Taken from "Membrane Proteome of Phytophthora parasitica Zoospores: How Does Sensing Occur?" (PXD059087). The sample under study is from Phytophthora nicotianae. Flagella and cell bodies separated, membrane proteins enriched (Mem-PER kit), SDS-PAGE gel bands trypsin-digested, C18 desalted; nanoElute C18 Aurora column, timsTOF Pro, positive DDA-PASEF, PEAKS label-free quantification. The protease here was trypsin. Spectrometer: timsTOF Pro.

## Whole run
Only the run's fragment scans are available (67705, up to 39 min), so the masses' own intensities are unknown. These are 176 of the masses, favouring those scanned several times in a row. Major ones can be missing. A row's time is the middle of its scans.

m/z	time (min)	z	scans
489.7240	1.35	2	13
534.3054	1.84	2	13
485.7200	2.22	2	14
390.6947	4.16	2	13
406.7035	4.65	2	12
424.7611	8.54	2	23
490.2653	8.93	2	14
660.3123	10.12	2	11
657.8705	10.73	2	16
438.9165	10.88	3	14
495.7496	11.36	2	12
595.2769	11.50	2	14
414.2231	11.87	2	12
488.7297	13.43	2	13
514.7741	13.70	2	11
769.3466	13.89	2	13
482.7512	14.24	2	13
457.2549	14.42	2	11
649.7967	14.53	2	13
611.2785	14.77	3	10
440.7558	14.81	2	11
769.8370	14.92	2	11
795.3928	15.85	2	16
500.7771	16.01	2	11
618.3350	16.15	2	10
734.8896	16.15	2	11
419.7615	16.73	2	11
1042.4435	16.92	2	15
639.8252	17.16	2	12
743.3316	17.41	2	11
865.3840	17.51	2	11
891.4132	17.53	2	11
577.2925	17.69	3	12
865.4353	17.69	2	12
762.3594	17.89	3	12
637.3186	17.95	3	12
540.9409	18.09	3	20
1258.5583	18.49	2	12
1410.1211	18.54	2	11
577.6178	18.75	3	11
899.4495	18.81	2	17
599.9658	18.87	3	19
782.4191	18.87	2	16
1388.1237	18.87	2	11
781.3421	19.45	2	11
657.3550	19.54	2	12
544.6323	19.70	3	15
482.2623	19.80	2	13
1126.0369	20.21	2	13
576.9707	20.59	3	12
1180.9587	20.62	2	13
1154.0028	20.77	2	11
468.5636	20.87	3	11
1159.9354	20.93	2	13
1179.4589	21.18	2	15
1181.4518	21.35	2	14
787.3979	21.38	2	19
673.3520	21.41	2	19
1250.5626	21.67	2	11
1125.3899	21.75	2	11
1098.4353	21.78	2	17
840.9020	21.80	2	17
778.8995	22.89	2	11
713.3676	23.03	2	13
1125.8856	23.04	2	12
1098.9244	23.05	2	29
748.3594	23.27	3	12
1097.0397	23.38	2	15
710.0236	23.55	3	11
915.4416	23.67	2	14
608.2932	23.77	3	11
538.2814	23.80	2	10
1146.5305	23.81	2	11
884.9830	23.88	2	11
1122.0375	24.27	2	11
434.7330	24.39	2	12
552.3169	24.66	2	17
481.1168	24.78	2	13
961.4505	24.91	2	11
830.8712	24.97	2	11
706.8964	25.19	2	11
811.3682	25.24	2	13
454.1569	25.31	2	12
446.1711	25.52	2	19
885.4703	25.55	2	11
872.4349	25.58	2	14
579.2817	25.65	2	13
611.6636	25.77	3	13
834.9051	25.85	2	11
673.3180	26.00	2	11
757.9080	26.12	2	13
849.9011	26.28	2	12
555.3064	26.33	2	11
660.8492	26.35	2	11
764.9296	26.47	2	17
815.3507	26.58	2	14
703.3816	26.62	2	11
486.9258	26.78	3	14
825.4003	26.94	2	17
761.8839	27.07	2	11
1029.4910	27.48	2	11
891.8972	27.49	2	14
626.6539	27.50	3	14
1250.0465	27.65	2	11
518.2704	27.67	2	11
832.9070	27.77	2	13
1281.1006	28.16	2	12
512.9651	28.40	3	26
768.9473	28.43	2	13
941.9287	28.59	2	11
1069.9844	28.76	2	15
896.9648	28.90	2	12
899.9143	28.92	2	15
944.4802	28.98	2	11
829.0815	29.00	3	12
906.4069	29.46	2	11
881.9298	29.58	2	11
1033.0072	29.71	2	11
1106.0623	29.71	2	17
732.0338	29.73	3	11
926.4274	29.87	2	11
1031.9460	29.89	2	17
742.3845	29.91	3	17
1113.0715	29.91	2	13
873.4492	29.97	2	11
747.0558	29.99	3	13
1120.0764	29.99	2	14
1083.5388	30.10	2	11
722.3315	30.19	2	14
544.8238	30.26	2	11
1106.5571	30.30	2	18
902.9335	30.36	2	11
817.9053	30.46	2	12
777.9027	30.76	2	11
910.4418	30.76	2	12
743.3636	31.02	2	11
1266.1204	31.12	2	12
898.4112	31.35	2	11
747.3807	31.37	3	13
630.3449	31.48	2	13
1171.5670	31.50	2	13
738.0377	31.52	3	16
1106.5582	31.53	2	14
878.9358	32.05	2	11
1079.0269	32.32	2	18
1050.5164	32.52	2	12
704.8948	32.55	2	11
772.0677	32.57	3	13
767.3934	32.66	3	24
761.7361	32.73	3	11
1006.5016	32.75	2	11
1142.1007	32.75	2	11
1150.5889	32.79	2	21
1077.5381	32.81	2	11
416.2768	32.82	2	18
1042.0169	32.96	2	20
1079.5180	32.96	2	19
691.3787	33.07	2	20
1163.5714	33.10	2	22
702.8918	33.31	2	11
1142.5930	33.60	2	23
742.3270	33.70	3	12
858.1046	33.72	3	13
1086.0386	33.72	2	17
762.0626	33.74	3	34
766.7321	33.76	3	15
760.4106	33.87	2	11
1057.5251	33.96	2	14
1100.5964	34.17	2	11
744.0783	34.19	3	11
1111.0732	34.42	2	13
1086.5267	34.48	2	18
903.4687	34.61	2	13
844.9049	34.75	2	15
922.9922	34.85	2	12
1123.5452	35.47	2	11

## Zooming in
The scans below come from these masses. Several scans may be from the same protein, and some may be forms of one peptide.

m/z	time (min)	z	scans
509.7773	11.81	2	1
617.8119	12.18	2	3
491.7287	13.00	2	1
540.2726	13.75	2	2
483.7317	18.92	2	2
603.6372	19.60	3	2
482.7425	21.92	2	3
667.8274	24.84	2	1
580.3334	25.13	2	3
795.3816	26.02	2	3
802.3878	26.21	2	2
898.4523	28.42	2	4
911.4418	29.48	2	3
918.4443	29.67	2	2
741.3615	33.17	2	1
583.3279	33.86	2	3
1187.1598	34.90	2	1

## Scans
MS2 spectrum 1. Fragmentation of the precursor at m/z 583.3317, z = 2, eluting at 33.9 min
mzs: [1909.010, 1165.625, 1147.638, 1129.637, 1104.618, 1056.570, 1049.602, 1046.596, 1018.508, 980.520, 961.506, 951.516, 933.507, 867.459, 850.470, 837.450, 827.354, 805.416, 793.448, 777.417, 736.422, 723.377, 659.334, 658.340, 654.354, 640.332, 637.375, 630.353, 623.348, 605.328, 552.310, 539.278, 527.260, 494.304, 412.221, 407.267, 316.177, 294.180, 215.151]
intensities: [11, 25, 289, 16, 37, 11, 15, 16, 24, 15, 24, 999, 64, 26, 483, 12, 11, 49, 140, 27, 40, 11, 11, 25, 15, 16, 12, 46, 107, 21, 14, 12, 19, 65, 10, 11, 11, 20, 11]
Possible identities:
#1 TLTGGIESLFK: very high
Protein: Dihydrolipoyl dehydrogenase (L917_10500, W2L0G4)
Fragment ions: 294.180 y2+ | 407.267 y3+ | 412.221 b5-H2O+ | 494.304 y4+ | 605.328 y5-H2O+ | 623.348 y5+ | 654.354 b7-H2O+ | 736.422 y6+ | 793.448 y7+ | 850.470 y8+ | 933.507 y9-H2O+ | 951.516 y9+ | 1046.596 y10-H2O+

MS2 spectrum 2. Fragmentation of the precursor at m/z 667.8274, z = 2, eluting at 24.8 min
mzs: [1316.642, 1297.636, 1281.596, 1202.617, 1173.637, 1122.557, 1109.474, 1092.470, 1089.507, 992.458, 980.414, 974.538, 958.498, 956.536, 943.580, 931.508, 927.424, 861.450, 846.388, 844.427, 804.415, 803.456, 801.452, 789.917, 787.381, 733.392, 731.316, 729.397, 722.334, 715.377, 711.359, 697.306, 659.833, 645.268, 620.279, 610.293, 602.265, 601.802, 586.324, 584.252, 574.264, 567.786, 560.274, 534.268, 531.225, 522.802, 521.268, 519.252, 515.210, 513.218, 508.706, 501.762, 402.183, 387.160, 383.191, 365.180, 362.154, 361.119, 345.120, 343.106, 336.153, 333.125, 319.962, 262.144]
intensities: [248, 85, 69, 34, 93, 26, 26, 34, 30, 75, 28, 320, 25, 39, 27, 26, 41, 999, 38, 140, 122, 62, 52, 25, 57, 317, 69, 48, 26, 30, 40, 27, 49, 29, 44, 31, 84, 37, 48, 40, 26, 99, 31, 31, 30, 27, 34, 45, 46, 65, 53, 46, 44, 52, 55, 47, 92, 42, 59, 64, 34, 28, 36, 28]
Possible identities:
#1 EAC(cam)LGAFDKPIN: very high
Protein: Dihydrolipoyl dehydrogenase (L917_10500, W2L0G4)
Fragment ions: 333.125 a3+ | 343.106 b3-H2O+ | 361.119 b3+ | 402.183 int(AC(cam)LG) | 513.218 b5-H2O+ | 531.225 b5+ | 567.786 y10++ | 574.264 a6+ | 584.252 b6-H2O+ | 586.324 y5+ | 601.802 b11++ | 602.265 b6+ | 715.377 y6-H2O+ | 731.316 b7-H2O+ | 733.392 y6+ | 844.427 y8-NH3+ | 861.450 y8+ | 956.536 y9-H2O+ | 974.538 y9+ | 992.458 b9+ | 1089.507 b10+

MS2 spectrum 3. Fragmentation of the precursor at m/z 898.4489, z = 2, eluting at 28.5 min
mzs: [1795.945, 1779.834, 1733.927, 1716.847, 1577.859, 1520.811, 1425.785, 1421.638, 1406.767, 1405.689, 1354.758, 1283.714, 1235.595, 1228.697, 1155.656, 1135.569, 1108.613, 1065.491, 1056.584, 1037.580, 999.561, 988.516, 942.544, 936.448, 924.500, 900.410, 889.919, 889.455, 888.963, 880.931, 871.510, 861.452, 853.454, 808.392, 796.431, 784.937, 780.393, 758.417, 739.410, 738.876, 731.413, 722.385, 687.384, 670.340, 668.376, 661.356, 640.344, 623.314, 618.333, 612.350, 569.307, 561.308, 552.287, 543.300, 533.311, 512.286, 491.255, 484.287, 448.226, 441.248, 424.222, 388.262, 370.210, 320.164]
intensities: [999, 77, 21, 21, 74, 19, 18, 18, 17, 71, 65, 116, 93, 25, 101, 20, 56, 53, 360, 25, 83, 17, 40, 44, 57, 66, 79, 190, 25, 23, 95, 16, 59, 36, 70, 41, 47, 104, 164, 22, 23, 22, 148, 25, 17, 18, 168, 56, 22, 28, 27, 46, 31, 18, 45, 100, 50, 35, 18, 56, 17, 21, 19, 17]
Possible identities:
#1 AFTAGLGLEQM(ox)GIQTDK: very high
Protein: Dihydrolipoyl dehydrogenase (L917_10500, W2L0G4)
Fragment ions: 320.164 b3+ | 448.226 b5+ | 491.255 y4+ | 533.311 a6+ | 543.300 b6-H2O+ | 561.308 b6+ | 618.333 b7+ | 661.356 y6+ | 731.413 b8+ | 738.876 y14++ | 780.393 y15-H2O++ | 808.392 y7+ | 889.455 precursor-H2O++ | 936.448 y8+ | 988.516 b10+ | 1065.491 y9+ | 1135.569 b11+ | 1235.595 y11+ | 1405.689 y13+

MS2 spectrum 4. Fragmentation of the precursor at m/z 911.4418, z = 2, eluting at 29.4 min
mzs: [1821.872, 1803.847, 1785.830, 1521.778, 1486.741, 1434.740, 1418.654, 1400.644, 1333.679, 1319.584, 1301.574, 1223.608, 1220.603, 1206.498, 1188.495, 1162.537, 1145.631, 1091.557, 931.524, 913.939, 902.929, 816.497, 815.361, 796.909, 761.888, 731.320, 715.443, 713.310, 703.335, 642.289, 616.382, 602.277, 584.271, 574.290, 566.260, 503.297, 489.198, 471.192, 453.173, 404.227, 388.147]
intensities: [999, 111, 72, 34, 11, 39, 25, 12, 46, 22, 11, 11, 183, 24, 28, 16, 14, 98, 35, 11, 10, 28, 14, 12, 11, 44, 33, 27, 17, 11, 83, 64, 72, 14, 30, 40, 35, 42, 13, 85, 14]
Possible identities:
#1 GGDASTIEC(cam)DTVLVATGR: very high
Protein: Dihydrolipoyl dehydrogenase (L917_10500, W2L0G4)
Fragment ions: 388.147 b5+ | 404.227 y4+ | 471.192 b6-H2O+ | 489.198 b6+ | 503.297 y5+ | 574.290 a7+ | 584.271 b7-H2O+ | 602.277 b7+ | 616.382 y6+ | 713.310 b8-H2O+ | 715.443 y7+ | 731.320 b8+ | 796.909 y15++ | 816.497 y8+ | 902.929 precursor-NH3++ | 931.524 y9+ | 1091.557 y10+ | 1188.495 b12-H2O+ | 1206.498 b12+ | 1220.603 y11+ | 1301.574 b13-H2O+ | 1319.584 b13+ | 1333.679 y12+ | 1400.644 b14-H2O+ | 1418.654 b14+ | 1434.740 y13+ | 1521.778 y14+ | 1821.872 precursor+

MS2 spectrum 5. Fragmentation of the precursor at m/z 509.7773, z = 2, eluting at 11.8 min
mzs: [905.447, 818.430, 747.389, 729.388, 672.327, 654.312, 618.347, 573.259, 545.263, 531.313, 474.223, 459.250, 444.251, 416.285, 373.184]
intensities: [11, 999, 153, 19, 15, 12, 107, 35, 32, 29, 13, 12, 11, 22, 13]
Possible identities:
#1 TVAESDGLVK: very high
Protein: Dihydrolipoyl dehydrogenase (L917_10500, W2L0G4)
Fragment ions: 416.285 y4+ | 459.250 y9++ | 531.313 y5+ | 618.347 y6+ | 747.389 y7+ | 818.430 y8+

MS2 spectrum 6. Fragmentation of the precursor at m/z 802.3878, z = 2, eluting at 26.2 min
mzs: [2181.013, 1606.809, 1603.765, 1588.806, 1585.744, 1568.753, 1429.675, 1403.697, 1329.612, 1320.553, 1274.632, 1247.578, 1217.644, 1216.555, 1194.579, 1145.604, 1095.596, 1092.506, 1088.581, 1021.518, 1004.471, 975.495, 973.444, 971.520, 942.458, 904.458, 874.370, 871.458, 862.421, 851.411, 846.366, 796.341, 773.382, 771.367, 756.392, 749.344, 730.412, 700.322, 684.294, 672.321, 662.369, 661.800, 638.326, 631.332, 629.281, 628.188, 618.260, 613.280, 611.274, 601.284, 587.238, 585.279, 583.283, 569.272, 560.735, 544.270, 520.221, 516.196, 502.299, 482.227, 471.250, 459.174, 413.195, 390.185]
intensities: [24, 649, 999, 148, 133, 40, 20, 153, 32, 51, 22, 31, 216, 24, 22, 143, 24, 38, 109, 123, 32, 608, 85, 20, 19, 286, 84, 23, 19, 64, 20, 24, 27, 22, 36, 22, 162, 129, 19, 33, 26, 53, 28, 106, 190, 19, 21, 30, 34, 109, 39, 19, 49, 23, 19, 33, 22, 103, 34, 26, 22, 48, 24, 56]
Possible identities:
#1 AEEEGIAC(pam)VENIAGK: high
Protein: Dihydrolipoyl dehydrogenase (L917_10500, W2L0G4)
Fragment ions: 459.174 b4+ | 502.299 y5+ | 516.196 b5+ | 601.284 a6+ | 611.274 b6-H2O+ | 629.281 b6+ | 672.321 a7+ | 700.322 b7+ | 730.412 y7+ | 846.366 a8+ | 874.370 b8+ | 904.458 y8+ | 973.444 b9+ | 975.495 y9+ | 1088.581 y10+ | 1145.604 y11+ | 1274.632 y12+ | 1329.612 b12+ | 1403.697 y13+ | 1603.765 precursor+

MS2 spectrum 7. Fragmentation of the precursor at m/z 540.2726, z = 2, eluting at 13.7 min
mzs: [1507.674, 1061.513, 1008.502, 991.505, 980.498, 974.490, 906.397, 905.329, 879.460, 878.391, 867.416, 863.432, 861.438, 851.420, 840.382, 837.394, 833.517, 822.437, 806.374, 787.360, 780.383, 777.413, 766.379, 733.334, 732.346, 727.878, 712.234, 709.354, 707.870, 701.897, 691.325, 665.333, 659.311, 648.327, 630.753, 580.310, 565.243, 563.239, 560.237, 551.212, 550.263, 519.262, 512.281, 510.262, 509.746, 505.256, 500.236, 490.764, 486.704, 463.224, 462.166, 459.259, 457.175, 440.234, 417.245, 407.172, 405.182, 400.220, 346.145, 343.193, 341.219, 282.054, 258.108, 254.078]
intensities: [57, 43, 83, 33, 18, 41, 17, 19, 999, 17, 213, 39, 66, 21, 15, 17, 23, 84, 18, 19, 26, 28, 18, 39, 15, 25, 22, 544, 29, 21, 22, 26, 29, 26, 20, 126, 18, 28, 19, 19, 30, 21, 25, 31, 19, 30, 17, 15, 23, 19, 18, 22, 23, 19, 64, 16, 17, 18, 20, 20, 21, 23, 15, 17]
Possible identities:
#1 AEGIEYNVGK: very high
Protein: Dihydrolipoyl dehydrogenase (L917_10500, W2L0G4)
Fragment ions: 258.108 b3+ | 400.220 y4-NH3+ | 417.245 y4+ | 440.234 y8++ | 500.236 b5+ | 580.310 y5+ | 709.354 y6+ | 822.437 y7+ | 879.460 y8+ | 1008.502 y9+

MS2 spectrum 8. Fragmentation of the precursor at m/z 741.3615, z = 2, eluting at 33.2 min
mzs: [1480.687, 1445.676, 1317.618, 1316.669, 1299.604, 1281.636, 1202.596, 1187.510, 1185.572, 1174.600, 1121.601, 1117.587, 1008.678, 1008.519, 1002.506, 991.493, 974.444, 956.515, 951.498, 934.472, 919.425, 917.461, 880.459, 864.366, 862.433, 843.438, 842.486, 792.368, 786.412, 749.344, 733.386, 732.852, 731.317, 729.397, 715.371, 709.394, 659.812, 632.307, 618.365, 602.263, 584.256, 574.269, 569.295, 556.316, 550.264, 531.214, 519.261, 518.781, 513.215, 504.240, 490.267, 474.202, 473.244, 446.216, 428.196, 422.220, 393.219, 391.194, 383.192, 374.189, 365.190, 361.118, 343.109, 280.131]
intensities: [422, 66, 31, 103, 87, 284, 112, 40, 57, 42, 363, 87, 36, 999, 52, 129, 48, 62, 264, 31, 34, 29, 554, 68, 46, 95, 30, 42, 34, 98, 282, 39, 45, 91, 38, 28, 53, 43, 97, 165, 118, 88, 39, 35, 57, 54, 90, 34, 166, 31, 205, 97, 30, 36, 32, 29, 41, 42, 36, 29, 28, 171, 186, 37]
Relative to scan 2, this peptide measures about 147.07 Da heavier. Recurring here: that scan's b3+ and b6+. Shifted by that mass: that scan's y5+ to 733.386 (y6+ here), y6+ to 880.459 (y7+ here), y8+ to 1008.519 (y9+ here), y9+ to 1121.601 (y10+ here).
Possible identities:
#1 EAC(cam)LGAFDKPINF: very high
Protein: Dihydrolipoyl dehydrogenase (L917_10500, W2L0G4)
Fragment ions: 280.131 y2+ | 343.109 b3-H2O+ | 361.118 b3+ | 393.219 y3+ | 473.244 y4-NH3+ | 474.202 b4+ | 490.267 y4+ | 513.215 b5-H2O+ | 574.269 a6+ | 584.256 b6-H2O+ | 602.263 b6+ | 618.365 y5+ | 632.307 y11-H2O++ | 715.371 y6-H2O+ | 731.317 b7-H2O+ | 732.852 precursor-NH3++ | 733.386 y6+ | 864.366 b8+ | 880.459 y7+ | 934.472 y8-NH3+ | 951.498 y8+ | 974.444 b9-H2O+ | 991.493 y9-NH3+ | 1008.519 y9+ | 1121.601 y10+ | 1174.600 a11+ | 1185.572 b11-NH3+ | 1202.596 b11+ | 1281.636 y11+ | 1299.604 b12-NH3+

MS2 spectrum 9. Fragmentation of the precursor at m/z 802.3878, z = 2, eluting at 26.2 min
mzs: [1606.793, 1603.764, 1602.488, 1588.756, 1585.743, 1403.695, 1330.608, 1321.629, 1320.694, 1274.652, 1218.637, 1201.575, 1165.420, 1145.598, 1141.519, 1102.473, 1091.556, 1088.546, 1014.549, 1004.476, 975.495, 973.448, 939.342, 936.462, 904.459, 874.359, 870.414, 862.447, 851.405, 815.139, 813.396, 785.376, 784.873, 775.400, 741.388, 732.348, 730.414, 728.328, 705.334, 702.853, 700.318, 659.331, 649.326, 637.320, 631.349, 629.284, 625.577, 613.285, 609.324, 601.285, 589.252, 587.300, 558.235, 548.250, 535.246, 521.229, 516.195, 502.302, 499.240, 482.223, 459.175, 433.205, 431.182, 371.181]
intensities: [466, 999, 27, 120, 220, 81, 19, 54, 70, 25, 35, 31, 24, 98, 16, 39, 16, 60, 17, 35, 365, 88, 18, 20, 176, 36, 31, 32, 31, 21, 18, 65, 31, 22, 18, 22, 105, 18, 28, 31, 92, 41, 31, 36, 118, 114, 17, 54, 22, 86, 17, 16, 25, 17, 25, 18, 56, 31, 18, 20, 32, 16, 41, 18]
The same precursor as scan 6 and at about the same time. Shared peaks include scan 6's b9+, y5+, y7+, y8+, y9+, y11+, y12+ and y13+.
Possible identities:
#1 AEEEGIAC(pam)VENIAGK: high
Protein: Dihydrolipoyl dehydrogenase (L917_10500, W2L0G4)
Fragment ions: 431.182 a4+ | 459.175 b4+ | 502.302 y5+ | 516.195 b5+ | 601.285 a6+ | 629.284 b6+ | 631.349 y6+ | 700.318 b7+ | 730.414 y7+ | 874.359 b8+ | 904.459 y8+ | 973.448 b9+ | 975.495 y9+ | 1102.473 b10+ | 1145.598 y11+ | 1274.652 y12+ | 1403.695 y13+ | 1603.764 precursor+

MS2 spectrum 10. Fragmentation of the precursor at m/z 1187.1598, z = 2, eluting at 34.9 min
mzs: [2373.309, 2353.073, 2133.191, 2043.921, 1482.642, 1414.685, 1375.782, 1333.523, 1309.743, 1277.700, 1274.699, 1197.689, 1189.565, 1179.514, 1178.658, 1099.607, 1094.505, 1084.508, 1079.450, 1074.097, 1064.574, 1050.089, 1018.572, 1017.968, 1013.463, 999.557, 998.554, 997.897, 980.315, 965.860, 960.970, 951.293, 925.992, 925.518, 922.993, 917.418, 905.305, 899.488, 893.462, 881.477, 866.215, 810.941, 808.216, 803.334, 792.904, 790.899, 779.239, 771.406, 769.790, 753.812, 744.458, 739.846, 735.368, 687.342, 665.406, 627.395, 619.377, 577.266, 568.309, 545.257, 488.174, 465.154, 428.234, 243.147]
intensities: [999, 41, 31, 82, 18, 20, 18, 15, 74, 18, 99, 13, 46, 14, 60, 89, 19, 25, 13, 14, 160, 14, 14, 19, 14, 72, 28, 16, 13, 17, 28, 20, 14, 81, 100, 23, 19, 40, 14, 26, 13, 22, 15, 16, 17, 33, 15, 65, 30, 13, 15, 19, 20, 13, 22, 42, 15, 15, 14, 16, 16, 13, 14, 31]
Possible identities:
#1 NIIIATGSEVTPLPPVPVDNAAGK: low
Protein: Dihydrolipoyl dehydrogenase (L917_10500, W2L0G4), if the peptide is right
Fragment ions: 665.406 b7-H2O+ | 771.406 y8+ | 881.477 b9-H2O+ | 899.488 b9+ | 998.554 b10+ | 1064.574 y11+ | 1099.607 b11+ | 1178.658 precursor-NH3++ | 1274.699 y13+ | 1309.743 b13+ | 1375.782 y14+ | 2373.309 precursor+

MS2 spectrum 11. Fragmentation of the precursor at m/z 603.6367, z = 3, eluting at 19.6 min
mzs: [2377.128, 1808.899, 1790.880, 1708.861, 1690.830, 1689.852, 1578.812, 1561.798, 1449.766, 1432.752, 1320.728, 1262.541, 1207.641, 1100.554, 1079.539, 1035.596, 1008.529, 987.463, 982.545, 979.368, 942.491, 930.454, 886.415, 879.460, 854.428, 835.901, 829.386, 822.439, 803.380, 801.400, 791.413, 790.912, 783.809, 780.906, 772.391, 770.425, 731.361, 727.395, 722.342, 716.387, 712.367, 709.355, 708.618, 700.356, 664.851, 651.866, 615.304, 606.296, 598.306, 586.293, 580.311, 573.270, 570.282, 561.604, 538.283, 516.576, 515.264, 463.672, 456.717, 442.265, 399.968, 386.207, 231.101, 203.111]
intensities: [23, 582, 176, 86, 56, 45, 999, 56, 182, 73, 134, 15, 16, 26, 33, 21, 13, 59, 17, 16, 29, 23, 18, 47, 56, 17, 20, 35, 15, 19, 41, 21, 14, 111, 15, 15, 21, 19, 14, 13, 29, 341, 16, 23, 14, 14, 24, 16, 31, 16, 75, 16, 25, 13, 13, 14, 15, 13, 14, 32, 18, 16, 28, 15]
Relative to scan 7, this peptide measures about 729.36 Da heavier. Shared peaks include scan 7's y5+, y6+, y7+ and y8+. Shifted by that mass: scan 7's b3+ to 987.463 (b9+ here).
Possible identities:
#1 TEEELKAEGIEYNVGK: very high
Protein: Dihydrolipoyl dehydrogenase (L917_10500, W2L0G4)
Fragment ions: 231.101 b2+ | 386.207 int(KAEG) | 442.265 int(ELKA) | 456.717 b8-H2O++ | 580.311 y5+ | 606.296 b11-H2O++ | 615.304 b11++ | 651.866 y12-H2O++ | 709.355 y6+ | 716.387 y13-H2O++ | 780.906 y14-H2O++ | 801.400 b7+ | 803.380 b14++ | 822.439 y7+ | 854.428 y15++ | 879.460 y8+ | 930.454 b8+ | 987.463 b9+ | 1079.539 y10+ | 1100.554 b10+ | 1207.641 y11+ | 1320.728 y12+ | 1432.752 y13-NH3+ | 1449.766 y13+ | 1561.798 y14-NH3+ | 1578.812 y14+ | 1689.852 y15-H2O+ | 1690.830 y15-NH3+ | 1808.899 precursor+

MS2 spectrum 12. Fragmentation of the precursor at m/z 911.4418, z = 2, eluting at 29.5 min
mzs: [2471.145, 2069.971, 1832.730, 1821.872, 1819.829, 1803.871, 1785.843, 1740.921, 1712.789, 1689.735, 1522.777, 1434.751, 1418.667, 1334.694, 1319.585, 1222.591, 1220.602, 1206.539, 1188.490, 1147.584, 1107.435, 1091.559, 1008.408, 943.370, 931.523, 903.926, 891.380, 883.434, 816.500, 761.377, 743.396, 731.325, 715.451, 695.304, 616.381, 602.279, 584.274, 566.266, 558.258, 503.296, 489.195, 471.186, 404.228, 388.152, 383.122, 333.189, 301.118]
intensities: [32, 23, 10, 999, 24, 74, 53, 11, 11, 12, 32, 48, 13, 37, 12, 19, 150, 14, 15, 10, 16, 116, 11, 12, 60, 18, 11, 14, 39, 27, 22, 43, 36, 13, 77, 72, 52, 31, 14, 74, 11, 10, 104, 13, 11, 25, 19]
The same precursor as scan 4 and at about the same time. The peaks in common include scan 4's y5+, y6+, y7+, y8+, y9+, y10+, y11+ and y13+.
Possible identities:
#1 GGDASTIEC(cam)DTVLVATGR: very high
Protein: Dihydrolipoyl dehydrogenase (L917_10500, W2L0G4)
Fragment ions: 301.118 b4+ | 333.189 y3+ | 388.152 b5+ | 404.228 y4+ | 471.186 b6-H2O+ | 489.195 b6+ | 503.296 y5+ | 584.274 b7-H2O+ | 602.279 b7+ | 616.381 y6+ | 715.451 y7+ | 731.325 b8+ | 816.500 y8+ | 931.523 y9+ | 1091.559 y10+ | 1107.435 b11+ | 1188.490 b12-H2O+ | 1220.602 y11+ | 1319.585 b13+ | 1418.667 b14+ | 1434.751 y13+ | 1821.872 precursor+

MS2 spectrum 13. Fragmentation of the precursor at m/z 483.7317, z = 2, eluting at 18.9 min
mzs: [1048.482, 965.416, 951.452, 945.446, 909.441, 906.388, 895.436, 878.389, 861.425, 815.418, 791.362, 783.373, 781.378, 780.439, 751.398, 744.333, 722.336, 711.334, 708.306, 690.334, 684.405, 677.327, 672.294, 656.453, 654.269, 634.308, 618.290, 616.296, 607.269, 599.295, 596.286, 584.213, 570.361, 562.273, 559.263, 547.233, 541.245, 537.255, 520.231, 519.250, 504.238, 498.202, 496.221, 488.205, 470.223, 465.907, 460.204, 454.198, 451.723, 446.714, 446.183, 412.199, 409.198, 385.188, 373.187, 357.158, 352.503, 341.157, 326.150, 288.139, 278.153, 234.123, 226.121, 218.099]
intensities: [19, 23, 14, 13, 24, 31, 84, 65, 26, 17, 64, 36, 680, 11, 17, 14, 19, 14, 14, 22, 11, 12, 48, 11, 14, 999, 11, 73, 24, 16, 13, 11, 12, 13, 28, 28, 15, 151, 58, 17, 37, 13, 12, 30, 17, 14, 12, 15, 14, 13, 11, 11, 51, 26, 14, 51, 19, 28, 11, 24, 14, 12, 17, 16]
Possible identities:
#1 ANFPQMMK: very high
Protein: Dihydrolipoyl dehydrogenase (L917_10500, W2L0G4)
Fragment ions: 226.121 int(PQ) | 278.153 y2+ | 357.158 int(PQM) | 373.187 int(FPQ) | 409.198 y3+ | 412.199 b4-H2O+ | 488.205 int(PQMM) | 520.231 y4-NH3+ | 537.255 y4+ | 541.245 b5-NH3+ | 634.308 y5+ | 781.378 y6+ | 878.389 y7-NH3+

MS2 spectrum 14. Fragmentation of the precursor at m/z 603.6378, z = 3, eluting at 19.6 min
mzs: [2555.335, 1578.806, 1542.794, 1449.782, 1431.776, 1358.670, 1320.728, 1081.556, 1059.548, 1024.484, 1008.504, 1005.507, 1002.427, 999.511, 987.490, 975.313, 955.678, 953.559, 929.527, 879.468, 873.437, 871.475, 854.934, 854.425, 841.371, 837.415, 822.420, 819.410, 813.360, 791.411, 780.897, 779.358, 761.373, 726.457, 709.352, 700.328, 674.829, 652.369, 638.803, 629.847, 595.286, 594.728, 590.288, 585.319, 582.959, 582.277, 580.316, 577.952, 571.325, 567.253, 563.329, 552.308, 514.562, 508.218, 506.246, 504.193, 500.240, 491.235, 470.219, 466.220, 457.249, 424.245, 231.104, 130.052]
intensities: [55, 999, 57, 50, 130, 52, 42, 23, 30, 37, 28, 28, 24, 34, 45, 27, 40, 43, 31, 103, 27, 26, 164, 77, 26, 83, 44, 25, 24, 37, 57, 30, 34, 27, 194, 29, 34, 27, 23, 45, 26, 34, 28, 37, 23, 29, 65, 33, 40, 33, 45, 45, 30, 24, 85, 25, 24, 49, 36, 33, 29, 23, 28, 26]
Same precursor as scan 11 and at about the same time. Shared peaks include that scan's y5+, y6+, y7+, y8+, y12+, y13+, y14+ and y15++.
Possible identities:
#1 TEEELKAEGIEYNVGK: very high
Protein: Dihydrolipoyl dehydrogenase (L917_10500, W2L0G4)
Fragment ions: 580.316 y5+ | 709.352 y6+ | 780.897 y14-H2O++ | 822.420 y7+ | 854.425 y15++ | 879.468 y8+ | 1008.504 y9+ | 1320.728 y12+ | 1431.776 y13-H2O+ | 1449.782 y13+ | 1578.806 y14+

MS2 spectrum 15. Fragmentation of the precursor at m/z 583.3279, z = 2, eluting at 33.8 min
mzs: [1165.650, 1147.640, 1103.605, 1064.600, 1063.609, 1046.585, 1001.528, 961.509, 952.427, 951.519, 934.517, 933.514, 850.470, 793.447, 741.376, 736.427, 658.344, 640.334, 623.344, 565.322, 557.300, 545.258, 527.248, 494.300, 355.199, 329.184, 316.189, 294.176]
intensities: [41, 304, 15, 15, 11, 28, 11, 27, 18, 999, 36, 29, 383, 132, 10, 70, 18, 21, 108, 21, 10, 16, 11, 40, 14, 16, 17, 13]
Same precursor as scan 1 and at about the same time. Shared peaks include that scan's y4+, y5+, y6+, y7+, y8+ and y9+.
Possible identities:
#1 TLTGGIESLFK: very high
Protein: Dihydrolipoyl dehydrogenase (L917_10500, W2L0G4)
Fragment ions: 316.189 b3+ | 329.184 int(LTGG) | 355.199 b4-H2O+ | 494.300 y4+ | 623.344 y5+ | 736.427 y6+ | 741.376 b8-H2O+ | 793.447 y7+ | 850.470 y8+ | 933.514 y9-H2O+ | 951.519 y9+ | 1001.528 b10-H2O+ | 1046.585 y10-H2O+ | 1064.600 y10+ | 1165.650 precursor+

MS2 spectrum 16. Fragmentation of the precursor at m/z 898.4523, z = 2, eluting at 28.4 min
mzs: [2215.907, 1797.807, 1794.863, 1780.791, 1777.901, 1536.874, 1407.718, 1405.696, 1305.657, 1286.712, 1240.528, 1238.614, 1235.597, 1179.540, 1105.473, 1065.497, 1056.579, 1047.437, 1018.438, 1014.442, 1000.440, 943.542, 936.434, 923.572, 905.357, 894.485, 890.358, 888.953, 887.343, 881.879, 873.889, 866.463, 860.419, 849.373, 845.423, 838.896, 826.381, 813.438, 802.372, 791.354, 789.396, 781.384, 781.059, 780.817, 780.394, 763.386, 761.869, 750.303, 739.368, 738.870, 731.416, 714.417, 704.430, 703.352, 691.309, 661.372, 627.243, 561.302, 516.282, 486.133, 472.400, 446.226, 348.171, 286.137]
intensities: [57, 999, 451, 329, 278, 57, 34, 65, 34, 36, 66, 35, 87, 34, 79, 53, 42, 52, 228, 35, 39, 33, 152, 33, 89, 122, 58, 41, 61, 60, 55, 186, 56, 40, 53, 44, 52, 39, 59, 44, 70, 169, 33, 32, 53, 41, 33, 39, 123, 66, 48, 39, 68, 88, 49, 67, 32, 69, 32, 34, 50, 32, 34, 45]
Same precursor as scan 3 and at about the same time. Shared peaks include that scan's b6+, b8+, y8+, y9+, y11+, y13+ and y14++.
Possible identities:
#1 AFTAGLGLEQM(ox)GIQTDK: high
Protein: Dihydrolipoyl dehydrogenase (L917_10500, W2L0G4)
Fragment ions: 561.302 b6+ | 703.352 y13++ | 731.416 b8+ | 738.870 y14++ | 780.394 y15-H2O++ | 789.396 y15++ | 791.354 y7-NH3+ | 936.434 y8+ | 1065.497 y9+ | 1235.597 y11+ | 1305.657 b13+ | 1405.696 y13+

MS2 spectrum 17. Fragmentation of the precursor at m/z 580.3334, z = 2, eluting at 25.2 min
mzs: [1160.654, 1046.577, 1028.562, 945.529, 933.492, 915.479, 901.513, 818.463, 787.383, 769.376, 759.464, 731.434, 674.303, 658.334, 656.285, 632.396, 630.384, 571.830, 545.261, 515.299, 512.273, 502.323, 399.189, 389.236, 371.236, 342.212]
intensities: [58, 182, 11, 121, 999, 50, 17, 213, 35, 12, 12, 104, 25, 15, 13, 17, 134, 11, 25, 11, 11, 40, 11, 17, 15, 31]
Possible identities:
#1 IIDSTGALELK: low
#2 IIDSTGALEIK: low
The I/L forms fit the peaks equally well.
Protein: Dihydrolipoyl dehydrogenase (L917_10500, W2L0G4)
Fragment ions (first sequence): 371.236 y3-H2O+ | 389.236 y3+ | 502.323 y4+ | 512.273 b5-H2O+ | 571.830 precursor-NH3++ | 630.384 y6+ | 658.334 b7+ | 731.434 y7+ | 818.463 y8+ | 915.479 y9-H2O+ | 933.492 y9+ | 1028.562 y10-H2O+ | 1046.577 y10+

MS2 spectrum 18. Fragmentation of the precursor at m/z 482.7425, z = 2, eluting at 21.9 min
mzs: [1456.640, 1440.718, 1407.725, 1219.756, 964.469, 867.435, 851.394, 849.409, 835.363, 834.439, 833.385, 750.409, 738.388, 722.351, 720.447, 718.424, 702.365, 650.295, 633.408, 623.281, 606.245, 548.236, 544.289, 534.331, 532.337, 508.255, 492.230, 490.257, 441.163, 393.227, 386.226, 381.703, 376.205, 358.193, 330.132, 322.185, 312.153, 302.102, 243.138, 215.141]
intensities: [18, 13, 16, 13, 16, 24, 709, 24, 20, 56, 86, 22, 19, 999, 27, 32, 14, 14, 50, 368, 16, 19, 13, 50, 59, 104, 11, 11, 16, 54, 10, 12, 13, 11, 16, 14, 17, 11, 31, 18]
Possible identities:
#1 IEVDDAFR: very high
Protein: Dihydrolipoyl dehydrogenase (L917_10500, W2L0G4)
Fragment ions: 215.141 a2+ | 243.138 b2+ | 302.102 int(DDA) | 330.132 int(VDD) | 393.227 y3+ | 508.255 y4+ | 623.281 y5+ | 722.351 y6+ | 833.385 y7-H2O+ | 851.394 y7+

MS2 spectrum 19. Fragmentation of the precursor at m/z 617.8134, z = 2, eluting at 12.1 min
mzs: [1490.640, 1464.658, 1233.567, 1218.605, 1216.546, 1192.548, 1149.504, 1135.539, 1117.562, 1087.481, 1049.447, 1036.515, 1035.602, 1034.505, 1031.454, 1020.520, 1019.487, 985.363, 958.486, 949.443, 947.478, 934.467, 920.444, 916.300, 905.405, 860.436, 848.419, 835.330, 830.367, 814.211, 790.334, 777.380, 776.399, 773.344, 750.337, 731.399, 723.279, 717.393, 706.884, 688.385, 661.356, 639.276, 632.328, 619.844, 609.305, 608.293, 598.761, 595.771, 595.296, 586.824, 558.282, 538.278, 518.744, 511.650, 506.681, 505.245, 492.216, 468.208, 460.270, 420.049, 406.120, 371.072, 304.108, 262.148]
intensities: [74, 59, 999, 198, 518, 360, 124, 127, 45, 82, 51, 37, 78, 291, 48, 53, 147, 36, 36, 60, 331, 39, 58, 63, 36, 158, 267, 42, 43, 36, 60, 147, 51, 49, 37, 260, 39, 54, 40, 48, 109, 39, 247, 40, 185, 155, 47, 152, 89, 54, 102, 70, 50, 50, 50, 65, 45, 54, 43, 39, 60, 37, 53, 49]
Possible identities:
#1 VTSSEVN(deam)GDVVK: high
Protein: Dihydrolipoyl dehydrogenase (L917_10500, W2L0G4)
Fragment ions: 460.270 y4+ | 609.305 precursor-NH3++ | 632.328 y6+ | 731.399 y7+ | 860.436 y8+ | 947.478 y9+ | 1034.505 y10+ | 1135.539 y11+

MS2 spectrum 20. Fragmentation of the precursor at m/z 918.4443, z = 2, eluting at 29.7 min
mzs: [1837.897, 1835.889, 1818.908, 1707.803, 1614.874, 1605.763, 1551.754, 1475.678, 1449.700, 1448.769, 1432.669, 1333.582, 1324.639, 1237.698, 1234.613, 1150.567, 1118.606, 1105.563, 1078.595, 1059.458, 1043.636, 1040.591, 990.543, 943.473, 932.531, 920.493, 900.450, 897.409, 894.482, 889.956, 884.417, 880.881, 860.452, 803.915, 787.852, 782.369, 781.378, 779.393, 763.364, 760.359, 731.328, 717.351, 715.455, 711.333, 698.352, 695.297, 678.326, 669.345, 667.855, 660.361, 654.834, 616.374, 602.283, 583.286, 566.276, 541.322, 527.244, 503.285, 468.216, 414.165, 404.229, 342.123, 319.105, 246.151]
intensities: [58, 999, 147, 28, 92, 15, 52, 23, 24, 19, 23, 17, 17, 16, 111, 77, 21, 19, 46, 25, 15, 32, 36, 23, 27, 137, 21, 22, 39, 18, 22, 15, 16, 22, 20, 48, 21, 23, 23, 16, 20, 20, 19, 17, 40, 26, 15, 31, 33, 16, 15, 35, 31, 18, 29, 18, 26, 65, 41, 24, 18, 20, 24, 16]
Possible identities:
#1 GGDASTIEC(pam)DTVLVATGR: low
Protein: Dihydrolipoyl dehydrogenase (L917_10500, W2L0G4), if the peptide is right
Fragment ions: 404.229 y4+ | 503.285 y5+ | 602.283 b7+ | 616.374 y6+ | 715.455 y7+ | 731.328 b8+ | 803.915 y15++ | 889.956 y17++ | 1105.563 y10+ | 1234.613 y11+ | 1333.582 b13+ | 1432.669 b14+ | 1448.769 y13+ | 1835.889 precursor+

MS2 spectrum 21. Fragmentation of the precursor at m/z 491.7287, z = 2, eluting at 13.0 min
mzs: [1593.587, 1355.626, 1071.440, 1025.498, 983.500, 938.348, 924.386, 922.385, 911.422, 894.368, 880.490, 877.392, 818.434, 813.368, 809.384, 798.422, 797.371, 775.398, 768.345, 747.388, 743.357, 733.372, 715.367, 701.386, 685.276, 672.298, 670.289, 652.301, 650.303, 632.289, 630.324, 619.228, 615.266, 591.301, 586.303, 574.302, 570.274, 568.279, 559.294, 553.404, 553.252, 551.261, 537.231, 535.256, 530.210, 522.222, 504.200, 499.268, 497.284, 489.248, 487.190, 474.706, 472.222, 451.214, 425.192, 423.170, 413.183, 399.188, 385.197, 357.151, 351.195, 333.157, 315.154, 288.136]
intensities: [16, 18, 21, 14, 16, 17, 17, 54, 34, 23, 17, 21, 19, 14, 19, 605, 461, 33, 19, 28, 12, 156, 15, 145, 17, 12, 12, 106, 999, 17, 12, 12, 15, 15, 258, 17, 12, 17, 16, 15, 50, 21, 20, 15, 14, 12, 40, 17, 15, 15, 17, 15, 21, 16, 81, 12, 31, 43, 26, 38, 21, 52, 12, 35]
Compared with scan 13, this peptide measures about 15.99 Da heavier. Moved by the same mass: scan 13's y3+ to 425.192, y4+ to 553.252, y5+ to 650.303, y6+ to 797.371.
Possible identities:
#1 ANFPQMM(ox)K: low
#2 ANFPQM(ox)MK: low
The peaks do not settle the modification site.
Protein: Dihydrolipoyl dehydrogenase (L917_10500, W2L0G4)
Fragment ions (first sequence): 333.157 b3+ | 399.188 y6++ | 413.183 b4-NH3+ | 425.192 y3+ | 489.248 y4-CH4SO+ | 504.200 int(PQMM(ox)) | 553.252 y4+ | 586.303 y5-CH4SO+ | 650.303 y5+ | 733.372 y6-CH4SO+ | 797.371 y6+ | 911.422 y7+

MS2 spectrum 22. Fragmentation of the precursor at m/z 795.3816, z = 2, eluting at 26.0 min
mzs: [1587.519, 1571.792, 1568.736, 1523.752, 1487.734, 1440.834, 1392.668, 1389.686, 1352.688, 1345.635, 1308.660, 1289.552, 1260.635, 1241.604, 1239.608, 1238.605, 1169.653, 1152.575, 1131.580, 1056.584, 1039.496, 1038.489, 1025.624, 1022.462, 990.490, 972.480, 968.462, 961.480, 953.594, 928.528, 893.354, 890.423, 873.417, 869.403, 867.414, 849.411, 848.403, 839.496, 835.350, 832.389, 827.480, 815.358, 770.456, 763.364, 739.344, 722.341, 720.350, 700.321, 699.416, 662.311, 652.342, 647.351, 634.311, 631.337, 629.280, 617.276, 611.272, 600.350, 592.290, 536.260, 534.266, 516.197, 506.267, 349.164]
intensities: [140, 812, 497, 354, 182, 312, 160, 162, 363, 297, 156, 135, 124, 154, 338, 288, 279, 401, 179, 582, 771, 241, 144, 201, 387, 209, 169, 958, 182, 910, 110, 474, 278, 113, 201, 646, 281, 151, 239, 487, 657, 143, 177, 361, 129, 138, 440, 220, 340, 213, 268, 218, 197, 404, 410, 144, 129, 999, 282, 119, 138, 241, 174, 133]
Compared with scan 6, the neutral mass is about 14.01 Da lighter. Shared peaks include scan 6's b5+, b6+ and b7+. Moved by the same mass: that scan's y9+ to 961.480, y11+ to 1131.580, y12+ to 1260.635, y13+ to 1389.686.
Possible identities:
#1 AEEEGIAC(cam)VENIAGK: very high
Protein: Dihydrolipoyl dehydrogenase (L917_10500, W2L0G4)
Fragment ions: 516.197 b5+ | 611.272 b6-H2O+ | 629.280 b6+ | 631.337 y6+ | 700.321 b7+ | 873.417 y8-NH3+ | 890.423 y8+ | 961.480 y9+ | 1131.580 y11+ | 1260.635 y12+ | 1389.686 y13+

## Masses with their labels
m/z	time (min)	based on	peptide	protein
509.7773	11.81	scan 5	TVAESDGLVK	Dihydrolipoyl dehydrogenase (W2L0G4)
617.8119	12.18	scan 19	VTSSEVN(deam)GDVVK	Dihydrolipoyl dehydrogenase (W2L0G4)
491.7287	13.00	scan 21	ANFPQMM(ox)K (site uncertain)	Dihydrolipoyl dehydrogenase (W2L0G4)
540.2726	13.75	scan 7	AEGIEYNVGK	Dihydrolipoyl dehydrogenase (W2L0G4)
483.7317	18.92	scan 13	ANFPQMMK	Dihydrolipoyl dehydrogenase (W2L0G4)
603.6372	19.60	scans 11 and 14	TEEELKAEGIEYNVGK	Dihydrolipoyl dehydrogenase (W2L0G4)
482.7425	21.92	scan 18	IEVDDAFR	Dihydrolipoyl dehydrogenase (W2L0G4)
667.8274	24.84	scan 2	EAC(cam)LGAFDKPIN	Dihydrolipoyl dehydrogenase (W2L0G4)
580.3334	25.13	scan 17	IIDSTGALELK (I or L uncertain)	Dihydrolipoyl dehydrogenase (W2L0G4)
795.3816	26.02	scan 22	AEEEGIAC(cam)VENIAGK	Dihydrolipoyl dehydrogenase (W2L0G4)
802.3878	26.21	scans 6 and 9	AEEEGIAC(pam)VENIAGK	Dihydrolipoyl dehydrogenase (W2L0G4)
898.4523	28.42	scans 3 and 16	AFTAGLGLEQM(ox)GIQTDK	Dihydrolipoyl dehydrogenase (W2L0G4)
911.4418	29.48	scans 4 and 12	GGDASTIEC(cam)DTVLVATGR	Dihydrolipoyl dehydrogenase (W2L0G4)
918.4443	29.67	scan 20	GGDASTIEC(pam)DTVLVATGR (only a guess)	Dihydrolipoyl dehydrogenase (W2L0G4), if the peptide is right
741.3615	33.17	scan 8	EAC(cam)LGAFDKPINF	Dihydrolipoyl dehydrogenase (W2L0G4)
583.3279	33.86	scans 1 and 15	TLTGGIESLFK	Dihydrolipoyl dehydrogenase (W2L0G4)
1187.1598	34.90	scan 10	NIIIATGSEVTPLPPVPVDNAAGK (uncertain)	Dihydrolipoyl dehydrogenase (W2L0G4), if the peptide is right

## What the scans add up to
- Scans 1, 2, 3, 4, 5, 6, 7, 8, 9, 11, 12, 13, 14, 15, 16, 17, 18, 19, 21 and 22: 13 peptides of Dihydrolipoyl dehydrogenase (L917_10500, W2L0G4). These scans cover residues 124-131, 139-149, 209-219, 286-297, 305-322, 324-340, 344-351, 373-387, 412-427, 438-447 and 503-515 of its 515 residues. Scans 10 and 20 may belong here too.